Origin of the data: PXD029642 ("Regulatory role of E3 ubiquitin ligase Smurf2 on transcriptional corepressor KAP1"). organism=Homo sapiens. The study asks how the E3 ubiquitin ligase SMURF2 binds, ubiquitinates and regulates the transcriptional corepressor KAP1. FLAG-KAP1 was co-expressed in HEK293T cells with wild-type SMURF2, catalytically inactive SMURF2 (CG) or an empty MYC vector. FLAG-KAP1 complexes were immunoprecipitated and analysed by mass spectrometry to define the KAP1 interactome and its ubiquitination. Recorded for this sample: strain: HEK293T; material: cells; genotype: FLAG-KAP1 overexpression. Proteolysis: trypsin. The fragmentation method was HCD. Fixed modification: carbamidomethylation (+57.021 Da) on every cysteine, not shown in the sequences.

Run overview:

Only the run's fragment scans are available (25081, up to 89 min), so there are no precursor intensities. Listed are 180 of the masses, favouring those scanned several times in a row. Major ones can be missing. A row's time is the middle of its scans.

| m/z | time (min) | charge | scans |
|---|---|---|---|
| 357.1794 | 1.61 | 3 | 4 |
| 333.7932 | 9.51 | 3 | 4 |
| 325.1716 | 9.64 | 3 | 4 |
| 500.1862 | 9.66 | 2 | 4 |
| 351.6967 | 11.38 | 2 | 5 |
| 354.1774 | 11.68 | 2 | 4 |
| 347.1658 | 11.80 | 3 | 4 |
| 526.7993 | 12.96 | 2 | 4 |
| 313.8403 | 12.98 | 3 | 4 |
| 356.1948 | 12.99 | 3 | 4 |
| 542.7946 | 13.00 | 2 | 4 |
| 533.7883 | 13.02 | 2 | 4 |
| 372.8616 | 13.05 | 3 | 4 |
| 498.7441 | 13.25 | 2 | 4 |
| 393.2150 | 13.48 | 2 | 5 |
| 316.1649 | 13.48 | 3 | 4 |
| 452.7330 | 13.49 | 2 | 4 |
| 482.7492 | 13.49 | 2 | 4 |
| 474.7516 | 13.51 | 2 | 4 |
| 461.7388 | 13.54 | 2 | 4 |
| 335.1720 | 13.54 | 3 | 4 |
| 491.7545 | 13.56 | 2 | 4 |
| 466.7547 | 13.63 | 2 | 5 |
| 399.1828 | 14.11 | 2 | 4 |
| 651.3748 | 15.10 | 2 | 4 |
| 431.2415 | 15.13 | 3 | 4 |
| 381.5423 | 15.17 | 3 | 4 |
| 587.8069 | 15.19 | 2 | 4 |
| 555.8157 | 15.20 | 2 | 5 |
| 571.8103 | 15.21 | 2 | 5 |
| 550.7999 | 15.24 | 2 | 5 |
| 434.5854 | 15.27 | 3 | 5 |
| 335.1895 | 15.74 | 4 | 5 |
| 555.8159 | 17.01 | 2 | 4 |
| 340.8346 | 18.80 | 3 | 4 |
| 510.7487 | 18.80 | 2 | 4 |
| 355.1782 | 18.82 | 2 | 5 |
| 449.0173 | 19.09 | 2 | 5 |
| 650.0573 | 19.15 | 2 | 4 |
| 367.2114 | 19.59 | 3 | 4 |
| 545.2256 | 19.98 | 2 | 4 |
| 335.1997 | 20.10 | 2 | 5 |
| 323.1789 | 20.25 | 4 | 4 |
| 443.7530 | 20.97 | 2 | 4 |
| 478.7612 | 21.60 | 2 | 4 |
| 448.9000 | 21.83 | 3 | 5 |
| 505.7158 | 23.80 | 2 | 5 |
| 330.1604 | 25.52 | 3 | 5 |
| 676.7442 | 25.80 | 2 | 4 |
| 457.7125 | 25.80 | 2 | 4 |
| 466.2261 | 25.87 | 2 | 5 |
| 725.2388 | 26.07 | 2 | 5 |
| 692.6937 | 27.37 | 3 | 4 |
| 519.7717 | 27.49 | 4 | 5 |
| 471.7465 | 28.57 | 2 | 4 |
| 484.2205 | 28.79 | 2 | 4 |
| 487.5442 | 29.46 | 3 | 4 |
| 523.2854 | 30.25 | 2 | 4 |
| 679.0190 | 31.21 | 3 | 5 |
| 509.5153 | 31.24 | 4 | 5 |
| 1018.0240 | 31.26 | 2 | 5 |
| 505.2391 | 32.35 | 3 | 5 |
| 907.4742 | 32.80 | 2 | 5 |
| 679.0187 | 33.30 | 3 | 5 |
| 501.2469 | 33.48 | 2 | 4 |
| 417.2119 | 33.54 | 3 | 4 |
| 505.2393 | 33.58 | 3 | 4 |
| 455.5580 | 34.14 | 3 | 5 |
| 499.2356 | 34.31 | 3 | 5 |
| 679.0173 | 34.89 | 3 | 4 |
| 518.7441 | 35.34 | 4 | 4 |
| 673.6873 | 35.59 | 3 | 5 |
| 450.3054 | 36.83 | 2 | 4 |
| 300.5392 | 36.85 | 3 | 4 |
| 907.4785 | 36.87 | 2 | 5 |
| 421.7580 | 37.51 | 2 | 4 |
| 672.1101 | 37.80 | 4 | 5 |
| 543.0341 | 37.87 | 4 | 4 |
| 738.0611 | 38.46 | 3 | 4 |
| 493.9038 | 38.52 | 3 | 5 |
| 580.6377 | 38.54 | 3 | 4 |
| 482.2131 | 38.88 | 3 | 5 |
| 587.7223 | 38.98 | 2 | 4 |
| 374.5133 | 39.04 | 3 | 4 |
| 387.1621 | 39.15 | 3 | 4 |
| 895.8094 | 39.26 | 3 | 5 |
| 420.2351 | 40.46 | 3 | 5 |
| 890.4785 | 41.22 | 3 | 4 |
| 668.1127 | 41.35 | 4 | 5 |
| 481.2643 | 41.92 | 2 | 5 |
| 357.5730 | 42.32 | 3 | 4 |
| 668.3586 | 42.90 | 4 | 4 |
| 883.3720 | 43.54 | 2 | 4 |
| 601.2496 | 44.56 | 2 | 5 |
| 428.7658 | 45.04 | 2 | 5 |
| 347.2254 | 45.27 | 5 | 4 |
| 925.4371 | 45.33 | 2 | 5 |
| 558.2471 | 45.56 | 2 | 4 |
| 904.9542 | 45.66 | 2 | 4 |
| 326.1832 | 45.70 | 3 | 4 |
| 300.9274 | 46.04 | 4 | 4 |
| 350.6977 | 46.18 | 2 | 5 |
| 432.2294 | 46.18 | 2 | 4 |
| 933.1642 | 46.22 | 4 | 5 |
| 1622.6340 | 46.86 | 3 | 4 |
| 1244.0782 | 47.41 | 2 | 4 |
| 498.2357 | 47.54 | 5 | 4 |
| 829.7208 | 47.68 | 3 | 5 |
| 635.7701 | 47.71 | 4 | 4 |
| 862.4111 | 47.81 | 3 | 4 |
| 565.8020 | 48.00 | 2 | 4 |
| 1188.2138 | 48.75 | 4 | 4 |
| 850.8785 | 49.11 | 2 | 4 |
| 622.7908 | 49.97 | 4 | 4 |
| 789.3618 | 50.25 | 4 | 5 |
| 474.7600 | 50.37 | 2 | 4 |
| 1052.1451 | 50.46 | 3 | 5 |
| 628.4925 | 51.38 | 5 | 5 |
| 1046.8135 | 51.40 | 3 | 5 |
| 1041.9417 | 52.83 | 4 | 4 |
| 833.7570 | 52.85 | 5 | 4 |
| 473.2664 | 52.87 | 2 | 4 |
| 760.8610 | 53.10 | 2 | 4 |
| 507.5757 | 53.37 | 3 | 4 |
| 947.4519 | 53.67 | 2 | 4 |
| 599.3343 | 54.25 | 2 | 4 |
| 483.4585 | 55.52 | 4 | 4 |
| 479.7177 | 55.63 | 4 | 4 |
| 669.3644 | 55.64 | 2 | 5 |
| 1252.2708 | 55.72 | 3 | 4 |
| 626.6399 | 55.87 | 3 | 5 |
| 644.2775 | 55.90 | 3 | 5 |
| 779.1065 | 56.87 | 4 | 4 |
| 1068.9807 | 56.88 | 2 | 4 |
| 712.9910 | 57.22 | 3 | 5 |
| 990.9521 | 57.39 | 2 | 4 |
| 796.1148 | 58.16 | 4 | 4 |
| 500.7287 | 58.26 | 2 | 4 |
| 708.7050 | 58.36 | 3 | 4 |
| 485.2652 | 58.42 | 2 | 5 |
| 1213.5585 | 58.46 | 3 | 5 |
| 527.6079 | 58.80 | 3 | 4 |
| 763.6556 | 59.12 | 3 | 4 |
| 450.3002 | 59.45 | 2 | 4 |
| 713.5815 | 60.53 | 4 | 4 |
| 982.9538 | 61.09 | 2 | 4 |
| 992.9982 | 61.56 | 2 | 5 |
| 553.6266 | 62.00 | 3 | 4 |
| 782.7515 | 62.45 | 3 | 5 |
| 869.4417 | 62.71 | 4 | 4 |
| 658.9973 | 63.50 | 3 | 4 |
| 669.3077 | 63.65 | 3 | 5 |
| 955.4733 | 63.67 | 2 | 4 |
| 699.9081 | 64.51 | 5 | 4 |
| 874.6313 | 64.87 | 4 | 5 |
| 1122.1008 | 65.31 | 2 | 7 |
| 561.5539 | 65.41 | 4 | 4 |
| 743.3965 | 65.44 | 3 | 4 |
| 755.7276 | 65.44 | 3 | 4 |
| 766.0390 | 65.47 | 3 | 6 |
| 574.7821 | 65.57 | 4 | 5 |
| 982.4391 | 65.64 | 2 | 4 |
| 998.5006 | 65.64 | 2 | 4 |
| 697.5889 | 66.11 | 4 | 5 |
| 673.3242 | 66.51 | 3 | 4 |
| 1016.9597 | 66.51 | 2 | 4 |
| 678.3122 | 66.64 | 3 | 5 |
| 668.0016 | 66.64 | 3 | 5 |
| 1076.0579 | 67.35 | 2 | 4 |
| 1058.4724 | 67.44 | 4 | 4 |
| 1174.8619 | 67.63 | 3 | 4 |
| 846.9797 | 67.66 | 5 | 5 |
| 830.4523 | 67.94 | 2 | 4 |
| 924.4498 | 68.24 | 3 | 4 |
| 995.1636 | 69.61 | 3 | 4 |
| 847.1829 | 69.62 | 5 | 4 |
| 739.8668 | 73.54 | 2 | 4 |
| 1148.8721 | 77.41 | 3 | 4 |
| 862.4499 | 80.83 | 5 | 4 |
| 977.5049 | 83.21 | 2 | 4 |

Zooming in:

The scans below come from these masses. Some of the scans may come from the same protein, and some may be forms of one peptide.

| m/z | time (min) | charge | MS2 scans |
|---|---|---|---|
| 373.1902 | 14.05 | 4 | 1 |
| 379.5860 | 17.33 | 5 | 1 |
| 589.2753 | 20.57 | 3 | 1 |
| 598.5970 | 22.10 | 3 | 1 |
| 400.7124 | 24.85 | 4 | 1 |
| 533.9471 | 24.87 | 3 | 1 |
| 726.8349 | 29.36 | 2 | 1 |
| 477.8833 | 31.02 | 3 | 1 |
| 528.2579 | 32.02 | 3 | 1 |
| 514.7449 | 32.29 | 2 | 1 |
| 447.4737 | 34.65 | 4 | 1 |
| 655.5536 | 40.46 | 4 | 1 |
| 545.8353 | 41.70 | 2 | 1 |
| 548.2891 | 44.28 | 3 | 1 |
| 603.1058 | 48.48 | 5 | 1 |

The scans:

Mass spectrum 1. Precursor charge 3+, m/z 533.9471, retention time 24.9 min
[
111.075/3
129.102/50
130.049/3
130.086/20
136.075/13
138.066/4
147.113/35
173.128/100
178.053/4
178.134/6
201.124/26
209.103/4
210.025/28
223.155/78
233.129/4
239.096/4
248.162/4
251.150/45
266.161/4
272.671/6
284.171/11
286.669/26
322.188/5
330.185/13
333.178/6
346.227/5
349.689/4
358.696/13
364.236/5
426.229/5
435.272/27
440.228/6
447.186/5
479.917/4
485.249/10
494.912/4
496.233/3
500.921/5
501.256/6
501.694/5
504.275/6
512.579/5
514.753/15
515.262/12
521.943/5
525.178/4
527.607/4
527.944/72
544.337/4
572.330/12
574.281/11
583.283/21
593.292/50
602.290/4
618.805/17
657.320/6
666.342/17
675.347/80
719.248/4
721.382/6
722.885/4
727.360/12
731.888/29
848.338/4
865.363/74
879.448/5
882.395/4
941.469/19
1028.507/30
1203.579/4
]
Best hit: HILAHSGYKPYGEK [confident]
Source protein: Zinc finger protein 669 (ZNF669, Q96BR6)
What each peak is: {"y1-H2O": 129.10, "y1-NH3": 130.09, "Y immonium": 136.08, "y1": 147.11, "int. AH": 209.10, "a2": 223.16, "b2": 251.15, "b5++": 286.67, "int. LAH": 322.19, "b6++": 330.19, "y3": 333.18, "b3-H2O": 346.23, "b7-H2O++": 349.69, "b7++": 358.70, "b3": 364.24, "b4": 435.27, "b8++": 440.23, "int. PYGE": 447.19, "b9++": 504.28, "y9++": 514.75, "precursor-H2O+++": 527.94, "a5": 544.34, "b5": 572.33, "y10-H2O++": 574.28, "y10++": 583.28, "y5": 593.29, "y11++": 618.81, "y12-H2O++": 666.34, "y12++": 675.35, "y6": 721.38, "y13-H2O++": 722.89, "b13++": 727.36, "y13++": 731.89, "b8": 879.45, "y8": 941.47, "y9": 1028.51}

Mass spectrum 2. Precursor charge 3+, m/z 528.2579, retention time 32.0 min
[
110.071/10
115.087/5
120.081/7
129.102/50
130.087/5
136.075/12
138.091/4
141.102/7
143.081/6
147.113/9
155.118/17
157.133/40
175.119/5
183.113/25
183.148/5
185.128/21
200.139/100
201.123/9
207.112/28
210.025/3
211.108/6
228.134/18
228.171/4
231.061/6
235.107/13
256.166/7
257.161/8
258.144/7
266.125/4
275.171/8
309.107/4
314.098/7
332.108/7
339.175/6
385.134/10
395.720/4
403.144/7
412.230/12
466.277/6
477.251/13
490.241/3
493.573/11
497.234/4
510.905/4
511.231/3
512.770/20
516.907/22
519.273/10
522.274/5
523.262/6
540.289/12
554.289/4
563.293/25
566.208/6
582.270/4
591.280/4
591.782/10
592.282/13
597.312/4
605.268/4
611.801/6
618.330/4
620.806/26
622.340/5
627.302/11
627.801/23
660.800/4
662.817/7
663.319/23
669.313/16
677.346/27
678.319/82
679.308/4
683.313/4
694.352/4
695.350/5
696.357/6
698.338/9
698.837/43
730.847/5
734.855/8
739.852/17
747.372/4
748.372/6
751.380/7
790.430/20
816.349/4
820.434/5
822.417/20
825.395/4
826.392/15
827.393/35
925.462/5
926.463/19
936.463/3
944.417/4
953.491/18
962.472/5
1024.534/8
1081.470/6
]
Best hit: NLDDTAYLHQHQK [confident]
Source protein: Zinc finger protein 417 (ZNF417, Q8TAU3) (or a close relative)
What each peak is: {"H immonium": 110.07, "y1-H2O": 129.10, "y1-NH3": 130.09, "Y immonium": 136.08, "y2++": 138.09, "y1": 147.11, "a2": 200.14, "int. AY-CO": 207.11, "b2-NH3": 211.11, "b2": 228.13, "int. DD": 231.06, "int. AY": 235.11, "y2-H2O": 257.16, "y2-NH3": 258.14, "int. HQ": 266.13, "y2": 275.17, "int. DDT-H2O": 314.10, "int. DDT": 332.11, "y5++": 339.18, "y6++": 395.72, "int. DDTA": 403.14, "y3": 412.23, "y7++": 477.25, "y12+++": 490.24, "y8++": 512.77, "y4-H2O": 522.27, "y4-NH3": 523.26, "y4": 540.29, "y9-H2O++": 554.29, "y9++": 563.29, "y10-H2O++": 611.80, "y10++": 620.81, "y11-H2O++": 669.31, "y5": 677.35, "y11++": 678.32, "y12++": 734.86, "y6": 790.43, "y7-NH3": 936.46, "y7": 953.49, "y8": 1024.53}

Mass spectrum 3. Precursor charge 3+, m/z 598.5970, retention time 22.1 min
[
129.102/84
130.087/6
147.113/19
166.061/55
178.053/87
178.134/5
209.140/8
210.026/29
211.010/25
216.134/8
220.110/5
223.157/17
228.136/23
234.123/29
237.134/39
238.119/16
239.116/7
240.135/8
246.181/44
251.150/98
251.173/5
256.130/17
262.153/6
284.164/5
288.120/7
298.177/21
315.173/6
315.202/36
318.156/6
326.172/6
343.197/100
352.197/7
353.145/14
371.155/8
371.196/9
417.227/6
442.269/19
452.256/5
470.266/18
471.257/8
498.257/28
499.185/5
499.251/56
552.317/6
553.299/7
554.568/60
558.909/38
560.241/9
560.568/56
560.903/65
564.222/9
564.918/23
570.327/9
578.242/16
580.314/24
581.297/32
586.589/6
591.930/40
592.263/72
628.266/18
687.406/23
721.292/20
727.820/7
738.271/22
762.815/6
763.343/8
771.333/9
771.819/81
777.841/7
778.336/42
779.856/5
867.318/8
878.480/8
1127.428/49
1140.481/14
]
Best hit: IHTGEKPYECGECGR picked at isotope +1 [confident]
Source protein: Zinc finger protein 250 (ZNF250, P15622)
What each peak is: {"a2": 223.16, "b2": 251.15, "int. TGE": 288.12, "b3": 352.20, "y14+++": 560.57, "y14+++ 13C": 560.90, "y9++": 564.22, "y5": 578.24, "precursor-H2O+++": 592.26, "y10++": 628.27, "y12++": 721.29, "y6": 738.27, "y13-H2O++": 762.82, "y13++": 771.82, "y7": 867.32, "y9": 1127.43}

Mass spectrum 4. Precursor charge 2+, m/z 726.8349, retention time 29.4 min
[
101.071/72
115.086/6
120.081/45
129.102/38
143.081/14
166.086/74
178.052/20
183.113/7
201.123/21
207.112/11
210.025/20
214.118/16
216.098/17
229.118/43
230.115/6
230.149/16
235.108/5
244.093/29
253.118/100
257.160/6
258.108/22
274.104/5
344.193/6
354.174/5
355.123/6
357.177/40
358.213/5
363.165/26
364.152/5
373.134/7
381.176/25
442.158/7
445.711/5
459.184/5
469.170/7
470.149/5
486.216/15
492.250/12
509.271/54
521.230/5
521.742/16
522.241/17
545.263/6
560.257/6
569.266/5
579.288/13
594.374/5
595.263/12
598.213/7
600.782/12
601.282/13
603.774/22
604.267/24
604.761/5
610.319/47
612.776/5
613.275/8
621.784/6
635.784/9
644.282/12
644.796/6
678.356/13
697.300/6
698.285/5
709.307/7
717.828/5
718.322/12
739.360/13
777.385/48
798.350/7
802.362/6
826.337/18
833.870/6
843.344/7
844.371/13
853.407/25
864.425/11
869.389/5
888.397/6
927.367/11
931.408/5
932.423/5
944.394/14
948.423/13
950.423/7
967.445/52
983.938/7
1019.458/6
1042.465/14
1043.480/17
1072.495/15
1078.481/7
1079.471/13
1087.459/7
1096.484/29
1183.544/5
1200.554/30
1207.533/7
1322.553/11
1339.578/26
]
Best hit: IDQENNETKQSF [confident]
Source protein: Zinc finger protein 250 (ZNF250, P15622)
What each peak is: {"Q immonium": 101.07, "F immonium": 120.08, "y1": 166.09, "a2": 201.12, "int. QS": 216.10, "b2": 229.12, "int. QE-CO": 230.12, "int. TK": 230.15, "y2-H2O": 235.11, "int. DQ": 244.09, "y2": 253.12, "int. KQ": 257.16, "int. QE": 258.11, "int. KQS": 344.19, "int. DQE-H2O": 355.12, "b3": 357.18, "y3-H2O": 363.17, "y3-NH3": 364.15, "int. DQE": 373.13, "y3": 381.18, "int. NNET": 459.18, "b4": 486.22, "y4-NH3": 492.25, "y4": 509.27, "b10++": 600.78, "b10++ 13C": 601.28, "y10-H2O++": 603.77, "y10-NH3++": 604.27, "y5": 610.32, "y10++": 612.78, "y10++ 13C": 613.28, "b11-NH3++": 635.78, "precursor-H2O++": 717.83, "precursor-NH3++": 718.32, "y6": 739.36, "b7": 843.34, "y7": 853.41, "b8-NH3": 927.37, "b8": 944.39, "y8-NH3": 950.42, "y8": 967.45, "b9": 1072.50, "y9-H2O": 1078.48, "y9-NH3": 1079.47, "y9": 1096.48, "b10": 1200.55, "y10-NH3": 1207.53, "y11-NH3": 1322.55, "y11": 1339.58}

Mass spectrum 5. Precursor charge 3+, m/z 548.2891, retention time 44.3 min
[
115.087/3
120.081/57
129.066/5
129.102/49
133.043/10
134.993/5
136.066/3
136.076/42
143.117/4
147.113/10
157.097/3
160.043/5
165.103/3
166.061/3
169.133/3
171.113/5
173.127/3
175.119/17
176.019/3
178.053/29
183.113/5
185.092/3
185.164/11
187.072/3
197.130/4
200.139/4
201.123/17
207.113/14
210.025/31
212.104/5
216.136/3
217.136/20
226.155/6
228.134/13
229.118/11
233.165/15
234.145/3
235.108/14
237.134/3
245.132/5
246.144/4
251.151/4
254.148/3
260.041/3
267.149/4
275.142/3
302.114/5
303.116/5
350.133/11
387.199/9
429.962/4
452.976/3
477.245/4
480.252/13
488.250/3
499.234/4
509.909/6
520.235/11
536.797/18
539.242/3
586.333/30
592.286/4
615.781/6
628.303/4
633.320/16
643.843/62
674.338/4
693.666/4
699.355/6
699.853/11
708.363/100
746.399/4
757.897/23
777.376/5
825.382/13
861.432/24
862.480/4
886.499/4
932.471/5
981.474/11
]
Best hit: GAVEDVISRNEIQGR [probable]
Source protein: NF-kappa-B-repressing factor (NKRF, O15226)
What each peak is: {"b2": 129.07, "y1": 175.12, "a3": 200.14, "b3": 228.13, "y8++": 480.25, "y9++": 536.80, "y10++": 586.33, "b12-H2O++": 633.32, "y11++": 643.84, "y12-NH3++": 699.85, "y12++": 708.36, "y13++": 757.90}

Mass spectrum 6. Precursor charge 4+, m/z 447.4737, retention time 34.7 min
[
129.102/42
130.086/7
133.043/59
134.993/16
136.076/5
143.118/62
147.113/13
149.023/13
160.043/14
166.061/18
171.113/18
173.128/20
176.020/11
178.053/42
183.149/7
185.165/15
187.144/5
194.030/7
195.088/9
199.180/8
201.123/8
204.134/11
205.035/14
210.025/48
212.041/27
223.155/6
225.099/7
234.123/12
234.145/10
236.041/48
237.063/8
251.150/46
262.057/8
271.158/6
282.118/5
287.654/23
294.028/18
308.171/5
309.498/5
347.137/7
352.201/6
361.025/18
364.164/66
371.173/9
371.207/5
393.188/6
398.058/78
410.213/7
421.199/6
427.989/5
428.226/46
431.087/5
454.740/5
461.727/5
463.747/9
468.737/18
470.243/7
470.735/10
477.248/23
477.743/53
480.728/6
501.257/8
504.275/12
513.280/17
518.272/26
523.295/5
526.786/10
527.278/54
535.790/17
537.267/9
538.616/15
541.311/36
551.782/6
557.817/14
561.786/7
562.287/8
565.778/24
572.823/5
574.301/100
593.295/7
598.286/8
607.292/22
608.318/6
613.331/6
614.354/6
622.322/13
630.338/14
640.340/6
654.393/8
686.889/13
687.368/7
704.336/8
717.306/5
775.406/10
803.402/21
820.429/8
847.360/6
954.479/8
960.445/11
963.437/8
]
Best hit: IHTGERPYVCPLCGK [confident]
Source protein: Zinc finger protein 250 (ZNF250, P15622)
What each peak is: {"y1-H2O": 129.10, "y1-NH3": 130.09, "C(cam) immonium": 133.04, "Y immonium": 136.08, "y1": 147.11, "y2": 204.13, "a2": 223.16, "b2": 251.15, "y5++": 287.65, "y3-NH3": 347.14, "b3": 352.20, "y3": 364.16, "int. CPL": 371.17, "b8-H2O++": 468.74, "int. VCPL": 470.24, "y4": 477.25, "b8++": 477.74, "b9-H2O++": 518.27, "b9++": 527.28, "y5": 574.30, "b10-H2O++": 598.29, "b10++": 607.29, "y6-NH3": 717.31, "b8": 954.48}

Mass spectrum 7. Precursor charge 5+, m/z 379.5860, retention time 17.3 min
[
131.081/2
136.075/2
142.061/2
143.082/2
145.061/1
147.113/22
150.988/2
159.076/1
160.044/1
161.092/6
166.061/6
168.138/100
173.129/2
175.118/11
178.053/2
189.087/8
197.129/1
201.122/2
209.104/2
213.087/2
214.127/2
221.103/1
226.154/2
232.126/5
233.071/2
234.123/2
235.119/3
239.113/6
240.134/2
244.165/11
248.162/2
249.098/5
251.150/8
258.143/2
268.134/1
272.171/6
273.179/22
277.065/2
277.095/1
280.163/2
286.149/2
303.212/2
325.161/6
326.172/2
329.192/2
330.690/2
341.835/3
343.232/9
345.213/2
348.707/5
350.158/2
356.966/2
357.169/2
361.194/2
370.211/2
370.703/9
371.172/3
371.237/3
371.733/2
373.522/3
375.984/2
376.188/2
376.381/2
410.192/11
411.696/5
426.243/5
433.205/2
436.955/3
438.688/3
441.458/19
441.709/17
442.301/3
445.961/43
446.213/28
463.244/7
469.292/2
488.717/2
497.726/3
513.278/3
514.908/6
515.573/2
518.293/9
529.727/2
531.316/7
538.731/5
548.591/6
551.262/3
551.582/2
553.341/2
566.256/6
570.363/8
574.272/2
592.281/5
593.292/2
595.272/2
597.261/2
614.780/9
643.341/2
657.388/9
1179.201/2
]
Best hit: IHTGEKPHECLECRK [confident]
Source protein: Zinc finger protein 250 (ZNF250, P15622)
What each peak is: {"y1": 147.11, "y3++": 232.13, "b2": 251.15, "y2": 303.21, "precursor-H2O^5": 375.98, "precursor-H2O^5 13C": 376.19, "y9+++": 410.19, "y6++": 433.21, "y3-NH3": 446.21, "y3": 463.24, "y7-H2O++": 488.72, "y7++": 497.73, "y12+++": 514.91, "y13+++": 548.59, "y8++": 566.26, "y4-H2O": 574.27, "y4": 592.28, "b10++": 595.27, "y9++": 614.78}
Apparently also in the isolation window: TSQVPVK, charge 2, m/z 379.72; its peaks: b2 189.09, y3 343.23, y4 442.30, y5 570.36, y6 657.39

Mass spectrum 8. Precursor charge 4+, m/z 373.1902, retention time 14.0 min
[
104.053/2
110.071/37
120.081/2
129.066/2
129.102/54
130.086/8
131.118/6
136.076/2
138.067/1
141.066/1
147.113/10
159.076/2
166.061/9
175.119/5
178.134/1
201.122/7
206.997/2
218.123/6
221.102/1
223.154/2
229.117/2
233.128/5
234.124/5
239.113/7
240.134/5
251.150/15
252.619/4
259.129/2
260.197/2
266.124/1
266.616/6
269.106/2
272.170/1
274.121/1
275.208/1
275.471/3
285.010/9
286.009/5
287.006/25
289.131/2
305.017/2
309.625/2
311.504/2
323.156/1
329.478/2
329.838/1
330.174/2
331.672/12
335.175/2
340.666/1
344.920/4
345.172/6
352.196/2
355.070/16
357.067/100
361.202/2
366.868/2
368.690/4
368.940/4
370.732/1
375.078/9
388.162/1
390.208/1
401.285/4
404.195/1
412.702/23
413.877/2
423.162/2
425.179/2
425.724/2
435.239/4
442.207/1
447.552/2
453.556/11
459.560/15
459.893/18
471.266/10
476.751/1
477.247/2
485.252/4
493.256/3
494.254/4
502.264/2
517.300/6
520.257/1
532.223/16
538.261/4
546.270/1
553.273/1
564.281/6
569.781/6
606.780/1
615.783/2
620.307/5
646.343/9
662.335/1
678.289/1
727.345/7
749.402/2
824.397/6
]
Best hit: IHTGEKPYECKK [confident]
Source protein: Zinc finger protein 669 (ZNF669, Q96BR6) (or a close relative)
What each peak is: {"H immonium": 110.07, "y1-H2O": 129.10, "y1-NH3": 130.09, "Y immonium": 136.08, "y1": 147.11, "y3++": 218.12, "a2": 223.15, "b2": 251.15, "y2": 275.21, "y6+++": 275.47, "y11++++": 344.92, "y11++++ 13C": 345.17, "b3": 352.20, "precursor-H2O++++": 368.69, "precursor-NH3++++": 368.94, "y6++": 412.70, "y10+++": 413.88, "int. HTGE": 425.18, "y3": 435.24, "y11+++": 459.56, "y11+++ 13C": 459.89, "y7++": 476.75, "b5-H2O": 520.26, "b5": 538.26, "y4-H2O": 546.27, "y4": 564.28, "y9++": 569.78, "y10++": 620.31, "int. PYECK": 678.29, "y5": 727.35, "y6": 824.40}

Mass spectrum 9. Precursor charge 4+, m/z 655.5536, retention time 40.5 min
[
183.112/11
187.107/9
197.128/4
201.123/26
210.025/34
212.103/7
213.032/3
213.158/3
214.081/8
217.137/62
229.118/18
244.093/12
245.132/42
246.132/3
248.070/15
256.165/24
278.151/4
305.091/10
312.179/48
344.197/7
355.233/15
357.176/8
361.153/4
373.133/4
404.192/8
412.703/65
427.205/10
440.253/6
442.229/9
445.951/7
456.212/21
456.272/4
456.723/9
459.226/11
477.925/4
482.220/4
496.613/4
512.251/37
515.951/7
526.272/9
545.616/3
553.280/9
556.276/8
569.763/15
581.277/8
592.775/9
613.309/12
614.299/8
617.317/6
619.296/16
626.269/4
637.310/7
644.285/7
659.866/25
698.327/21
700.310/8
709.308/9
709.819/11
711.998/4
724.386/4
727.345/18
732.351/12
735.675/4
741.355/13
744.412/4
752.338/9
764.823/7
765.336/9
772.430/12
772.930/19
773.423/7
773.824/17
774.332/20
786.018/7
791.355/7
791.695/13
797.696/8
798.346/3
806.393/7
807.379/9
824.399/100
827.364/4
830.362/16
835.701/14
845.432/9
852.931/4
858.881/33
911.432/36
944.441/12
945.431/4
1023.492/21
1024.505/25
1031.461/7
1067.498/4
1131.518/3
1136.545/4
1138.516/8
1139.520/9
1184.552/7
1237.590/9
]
Best hit: IDQENNETKQSFCLSPNSVDHR picked at isotope +1 [probable]
Source protein: Zinc finger protein 250 (ZNF250, P15622)
What each peak is: {"a2": 201.12, "b2": 229.12, "y2": 312.18, "b3": 357.18, "int. CLS": 361.15, "int. DQE": 373.13, "y7-NH3++": 404.19, "y7++": 412.70, "y3": 427.21, "y8++": 456.21, "y4": 526.27, "y10++": 592.78, "y5": 613.31, "b11++": 644.29, "b12-NH3++": 709.31, "y12++": 709.82, "y6": 727.35, "y13-NH3++": 765.34, "y7-H2O": 806.39, "y7-NH3": 807.38, "y7": 824.40, "y21+++": 835.70, "y8": 911.43, "y16-NH3++": 944.44, "y9": 1024.51, "y19++": 1131.52, "y10": 1184.55}

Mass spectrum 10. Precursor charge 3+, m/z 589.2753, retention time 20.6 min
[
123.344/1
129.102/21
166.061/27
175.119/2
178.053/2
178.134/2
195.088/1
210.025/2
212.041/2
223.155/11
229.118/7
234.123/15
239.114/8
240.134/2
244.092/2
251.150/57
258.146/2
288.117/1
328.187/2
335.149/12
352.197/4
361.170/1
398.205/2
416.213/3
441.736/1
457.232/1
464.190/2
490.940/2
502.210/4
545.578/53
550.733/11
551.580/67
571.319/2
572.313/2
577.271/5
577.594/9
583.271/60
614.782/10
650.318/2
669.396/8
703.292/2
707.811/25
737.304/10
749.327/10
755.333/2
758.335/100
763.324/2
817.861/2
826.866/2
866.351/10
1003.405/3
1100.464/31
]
Compared with scan 7, this peptide measures about 128.09 Da lighter. Shared peaks include scan 7's b2. Moved by the same mass, divided by the ion's charge: scan 7's y2 to 175.12 (y1 here), y3 to 335.15 (y2 here), y4 to 464.19 (y3 here), y8++ to 502.21 (y7++ here), y9++ to 550.73 (y8++ here).
Best hit: IHTGEKPHECLECR [confident]
Source protein: Zinc finger protein 250 (ZNF250, P15622)
What each peak is: {"y1": 175.12, "a2": 223.16, "int. HT": 239.11, "int. EK-H2O": 240.13, "b2": 251.15, "int. EK": 258.15, "int. TGE": 288.12, "y2": 335.15, "b3": 352.20, "int. TGEK": 416.21, "b8-H2O++": 441.74, "y3": 464.19, "y7++": 502.21, "y8++": 550.73, "y13+++": 551.58, "y4": 577.27, "precursor-H2O+++": 583.27, "y9++": 614.78, "y11++": 707.81, "y5": 737.30, "y12-H2O++": 749.33, "y12++": 758.34, "y13-H2O++": 817.86, "y13++": 826.87, "y6": 866.35, "y7": 1003.41, "y8": 1100.46}

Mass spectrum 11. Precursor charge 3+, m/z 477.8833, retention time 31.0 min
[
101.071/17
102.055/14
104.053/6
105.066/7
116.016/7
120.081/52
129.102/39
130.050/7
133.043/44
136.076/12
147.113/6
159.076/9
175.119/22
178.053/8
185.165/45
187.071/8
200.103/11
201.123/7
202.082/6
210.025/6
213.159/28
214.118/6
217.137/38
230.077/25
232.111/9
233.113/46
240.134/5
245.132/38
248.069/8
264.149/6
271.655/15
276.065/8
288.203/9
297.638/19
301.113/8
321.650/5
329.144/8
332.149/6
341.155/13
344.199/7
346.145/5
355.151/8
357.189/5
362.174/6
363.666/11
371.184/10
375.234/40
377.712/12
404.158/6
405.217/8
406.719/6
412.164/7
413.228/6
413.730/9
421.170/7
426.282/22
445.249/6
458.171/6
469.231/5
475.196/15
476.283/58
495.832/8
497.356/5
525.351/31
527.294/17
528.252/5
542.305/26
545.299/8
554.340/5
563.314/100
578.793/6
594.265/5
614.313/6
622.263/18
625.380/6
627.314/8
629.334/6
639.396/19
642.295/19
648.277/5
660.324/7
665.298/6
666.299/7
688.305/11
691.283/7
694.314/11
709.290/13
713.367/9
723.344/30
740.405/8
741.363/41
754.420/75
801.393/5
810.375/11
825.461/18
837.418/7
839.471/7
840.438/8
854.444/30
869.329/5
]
Best hit: CDKAFSCSTSLR [confident]
Source protein: Zinc finger protein 669 (ZNF669, Q96BR6)
What each peak is: {"F immonium": 120.08, "a1": 133.04, "y1": 175.12, "a2": 248.07, "b2": 276.07, "y2": 288.20, "b6-H2O++": 346.15, "b6++": 355.15, "y6++": 362.17, "y3": 375.23, "b3": 404.16, "b4-NH3": 458.17, "b4": 475.20, "y4": 476.28, "y5-H2O": 545.30, "y5": 563.31, "y10++": 578.79, "a5": 594.27, "b5": 622.26, "b6-H2O": 691.28, "b6": 709.29, "y6": 723.34, "y7": 810.38, "b7": 869.33}

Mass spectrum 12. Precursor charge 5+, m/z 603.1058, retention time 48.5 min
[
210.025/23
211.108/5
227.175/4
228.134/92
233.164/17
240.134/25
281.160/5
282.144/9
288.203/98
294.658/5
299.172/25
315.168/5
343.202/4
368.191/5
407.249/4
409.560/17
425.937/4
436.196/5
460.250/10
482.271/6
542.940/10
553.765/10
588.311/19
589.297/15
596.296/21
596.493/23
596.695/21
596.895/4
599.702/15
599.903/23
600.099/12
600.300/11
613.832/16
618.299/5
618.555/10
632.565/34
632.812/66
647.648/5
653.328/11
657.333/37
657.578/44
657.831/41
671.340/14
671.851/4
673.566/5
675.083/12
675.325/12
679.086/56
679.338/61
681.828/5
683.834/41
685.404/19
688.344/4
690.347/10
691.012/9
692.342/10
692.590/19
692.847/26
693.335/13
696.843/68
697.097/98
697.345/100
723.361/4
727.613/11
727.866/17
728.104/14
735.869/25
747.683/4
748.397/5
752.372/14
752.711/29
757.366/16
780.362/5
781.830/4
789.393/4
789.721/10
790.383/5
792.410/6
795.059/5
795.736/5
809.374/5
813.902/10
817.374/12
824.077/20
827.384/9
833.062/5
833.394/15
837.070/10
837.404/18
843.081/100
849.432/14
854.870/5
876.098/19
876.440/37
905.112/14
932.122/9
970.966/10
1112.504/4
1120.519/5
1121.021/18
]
Best hit: NLASVGSQWKDQNIEDHFEKPGKDIR [confident]
Source protein: Zinc finger protein 669 (ZNF669, Q96BR6)
What each peak is: {"b2-NH3": 211.11, "b2": 228.13, "b3-H2O": 281.16, "b3-NH3": 282.14, "y2": 288.20, "b3": 299.17, "int. ASVG": 315.17, "y6++": 343.20, "b4-H2O": 368.19, "y7++": 407.25, "y10+++": 409.56, "precursor-NH3^5": 599.70, "precursor-NH3^5 13C": 599.90, "precursor-NH3^5 13C2": 600.10, "precursor-NH3^5 13C3": 600.30, "y10++": 613.83, "y16+++": 647.65, "b12++": 657.83, "y11++": 671.34, "y6": 685.40, "y17+++": 690.35, "y12++": 735.87, "y18+++": 752.37, "y18+++ 13C": 752.71, "y13++": 792.41, "y19+++": 795.06, "y20+++": 824.08, "b15-NH3++": 827.38, "y21+++": 843.08, "y14++": 849.43, "y22+++": 876.10, "y22+++ 13C": 876.44, "y23+++": 905.11, "y16++": 970.97}

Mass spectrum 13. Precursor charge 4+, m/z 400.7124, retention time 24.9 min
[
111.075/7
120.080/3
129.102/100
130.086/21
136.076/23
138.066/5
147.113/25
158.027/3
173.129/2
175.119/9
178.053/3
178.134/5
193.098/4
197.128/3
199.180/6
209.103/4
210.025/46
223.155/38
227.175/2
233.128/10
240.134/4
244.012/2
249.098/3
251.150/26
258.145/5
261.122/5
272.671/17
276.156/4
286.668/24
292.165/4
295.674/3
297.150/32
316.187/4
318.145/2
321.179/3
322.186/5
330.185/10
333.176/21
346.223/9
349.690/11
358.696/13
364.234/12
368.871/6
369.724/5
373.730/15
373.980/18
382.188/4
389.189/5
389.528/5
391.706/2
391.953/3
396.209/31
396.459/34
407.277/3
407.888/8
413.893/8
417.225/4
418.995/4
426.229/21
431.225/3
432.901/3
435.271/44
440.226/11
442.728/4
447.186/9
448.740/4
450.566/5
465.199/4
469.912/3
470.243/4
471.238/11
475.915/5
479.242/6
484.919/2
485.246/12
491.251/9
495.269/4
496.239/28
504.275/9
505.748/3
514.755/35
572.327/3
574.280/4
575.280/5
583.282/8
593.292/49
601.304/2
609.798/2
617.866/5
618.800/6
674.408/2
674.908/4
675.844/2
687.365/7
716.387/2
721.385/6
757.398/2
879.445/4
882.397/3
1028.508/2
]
The same neutral mass as scan 1, at another charge and at about the same time. Shared peaks include scan 1's y1, y3, y5, y6, y9, y9++, y10++ and y11++.
Best hit: HILAHSGYKPYGEK [confident]
Source protein: Zinc finger protein 669 (ZNF669, Q96BR6)
What each peak is: {"y1-H2O": 129.10, "y1-NH3": 130.09, "Y immonium": 136.08, "y1": 147.11, "int. IL-CO": 199.18, "int. AH": 209.10, "a2": 223.16, "int. IL": 227.18, "int. PY-CO": 233.13, "b2": 251.15, "y2-H2O": 258.15, "int. PY": 261.12, "y2": 276.16, "b5++": 286.67, "int. YK": 292.17, "y5++": 297.15, "int. PYG": 318.15, "b6-H2O++": 321.18, "int. LAH": 322.19, "b6++": 330.19, "y3": 333.18, "b3-H2O": 346.22, "b7-H2O++": 349.69, "b7++": 358.70, "b3": 364.23, "b10+++": 368.87, "y10+++": 389.19, "precursor-H2O++++": 396.21, "precursor-NH3++++": 396.46, "a4": 407.28, "b8-H2O++": 431.23, "b4": 435.27, "b8++": 440.23, "y7++": 442.73, "int. PYGE": 447.19, "y12+++": 450.57, "y8++": 471.24, "b13+++": 485.25, "b9-H2O++": 495.27, "y4": 496.24, "b9++": 504.28, "y9-H2O++": 505.75, "y9++": 514.76, "b5": 572.33, "y10-H2O++": 574.28, "y5-H2O": 575.28, "y10++": 583.28, "y5": 593.29, "y11-H2O++": 609.80, "y11++": 618.80, "b7": 716.39, "y6": 721.39, "b8": 879.45, "y9": 1028.51}

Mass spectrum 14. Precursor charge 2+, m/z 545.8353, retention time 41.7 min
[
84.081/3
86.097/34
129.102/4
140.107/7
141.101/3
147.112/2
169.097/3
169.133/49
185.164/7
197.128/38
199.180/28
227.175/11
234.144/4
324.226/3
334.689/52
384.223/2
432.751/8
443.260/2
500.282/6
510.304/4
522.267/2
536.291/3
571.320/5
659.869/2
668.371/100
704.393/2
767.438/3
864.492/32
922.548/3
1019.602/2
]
Best hit: LLPVPAGPQAK [confident]
Source protein: a variant or close relative of Zinc finger protein 250 (ZNF250, P15622)
What each peak is: {"K-NH3 immonium": 84.08, "L/I immonium": 86.10, "y1-H2O": 129.10, "int. PA-CO": 141.10, "y1": 147.11, "int. PA": 169.10, "int. PV-CO": 169.13, "int. PV": 197.13, "a2": 199.18, "b2": 227.18, "b3": 324.23, "y7++": 334.69, "y8++": 384.22, "y9++": 432.75, "y4": 443.26, "y5": 500.28, "int. PAGPQA": 522.27, "y6": 571.32, "y7": 668.37, "y8": 767.44, "y9": 864.49}

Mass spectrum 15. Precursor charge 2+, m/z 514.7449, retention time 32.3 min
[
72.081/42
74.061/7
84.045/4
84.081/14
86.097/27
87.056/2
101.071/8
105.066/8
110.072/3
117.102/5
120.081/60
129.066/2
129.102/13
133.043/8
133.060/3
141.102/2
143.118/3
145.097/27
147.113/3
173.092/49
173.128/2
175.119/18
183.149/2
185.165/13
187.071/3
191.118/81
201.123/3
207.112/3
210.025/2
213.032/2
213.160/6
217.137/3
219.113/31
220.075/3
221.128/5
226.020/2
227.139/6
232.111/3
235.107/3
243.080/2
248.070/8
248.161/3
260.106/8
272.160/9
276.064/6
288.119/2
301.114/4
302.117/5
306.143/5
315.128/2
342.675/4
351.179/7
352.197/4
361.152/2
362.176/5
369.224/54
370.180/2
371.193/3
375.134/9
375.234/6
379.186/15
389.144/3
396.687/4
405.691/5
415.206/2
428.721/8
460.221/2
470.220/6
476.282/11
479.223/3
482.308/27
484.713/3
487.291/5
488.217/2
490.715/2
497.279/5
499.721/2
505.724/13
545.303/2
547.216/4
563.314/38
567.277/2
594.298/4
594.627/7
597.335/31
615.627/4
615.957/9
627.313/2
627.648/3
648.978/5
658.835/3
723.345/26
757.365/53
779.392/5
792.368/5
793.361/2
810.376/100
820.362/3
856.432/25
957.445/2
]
Relative to scan 11, this peptide measures about 403.15 Da lighter. The peaks in common include that scan's y1, y3, y4, y5, y6, y6++ and y7. Shifted by that mass: scan 11's b5 to 219.11 (b2 here), b6 to 306.14 (b3 here).
Best hit: AFSCSTSLR [confident]
Source protein: Zinc finger protein 669 (ZNF669, Q96BR6)
What each peak is: {"T immonium": 74.06, "L/I immonium": 86.10, "F immonium": 120.08, "C(cam) immonium": 133.04, "int. SL-CO": 173.13, "y1": 175.12, "a2": 191.12, "int. SL": 201.12, "int. FS-CO": 207.11, "b2": 219.11, "int. SC-CO": 220.08, "int. FS": 235.11, "int. SC": 248.07, "b3": 306.14, "y6++": 362.18, "y3": 375.23, "y7-H2O++": 396.69, "y7++": 405.69, "y8-H2O++": 470.22, "y4": 476.28, "y8++": 479.22, "y5-H2O": 545.30, "y5": 563.31, "y6": 723.35, "y7-H2O": 792.37, "y7": 810.38, "y8": 957.45}

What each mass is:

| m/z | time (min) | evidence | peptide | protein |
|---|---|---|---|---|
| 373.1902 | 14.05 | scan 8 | IHTGEKPYECKK | ZNF669 (or a close relative) |
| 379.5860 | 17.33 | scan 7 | IHTGEKPHECLECRK | ZNF250 |
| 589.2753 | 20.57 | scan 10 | IHTGEKPHECLECR | ZNF250 |
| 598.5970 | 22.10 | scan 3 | IHTGEKPYECGECGR picked at isotope +1 | ZNF250 |
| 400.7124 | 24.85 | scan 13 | HILAHSGYKPYGEK | ZNF669 |
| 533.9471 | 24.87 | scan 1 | HILAHSGYKPYGEK | ZNF669 |
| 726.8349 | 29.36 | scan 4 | IDQENNETKQSF | ZNF250 |
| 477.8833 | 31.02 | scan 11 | CDKAFSCSTSLR | ZNF669 |
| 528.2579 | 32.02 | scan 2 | NLDDTAYLHQHQK | ZNF417 (or a close relative) |
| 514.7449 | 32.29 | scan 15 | AFSCSTSLR | ZNF669 |
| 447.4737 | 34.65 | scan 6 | IHTGERPYVCPLCGK | ZNF250 |
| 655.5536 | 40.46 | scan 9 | IDQENNETKQSFCLSPNSVDHR picked at isotope +1 | ZNF250 |
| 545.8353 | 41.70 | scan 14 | LLPVPAGPQAK | a variant or close relative of ZNF250 |
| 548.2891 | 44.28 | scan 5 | GAVEDVISRNEIQGR | NKRF |
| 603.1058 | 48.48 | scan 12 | NLASVGSQWKDQNIEDHFEKPGKDIR | ZNF669 |

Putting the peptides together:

- Scans 1, 8, 11, 12, 13 and 15: 5 peptides of Zinc finger protein 669 (ZNF669, Q96BR6). These scans cover residues 125-150, 207-220, 339-350 and 411-422 of its 464 residues. 1 of the peptides could also come from a close relative.
- Scans 3, 4, 6, 7, 9, 10 and 14: 7 peptides of Zinc finger protein 250 (ZNF250, P15622) or of its close relatives.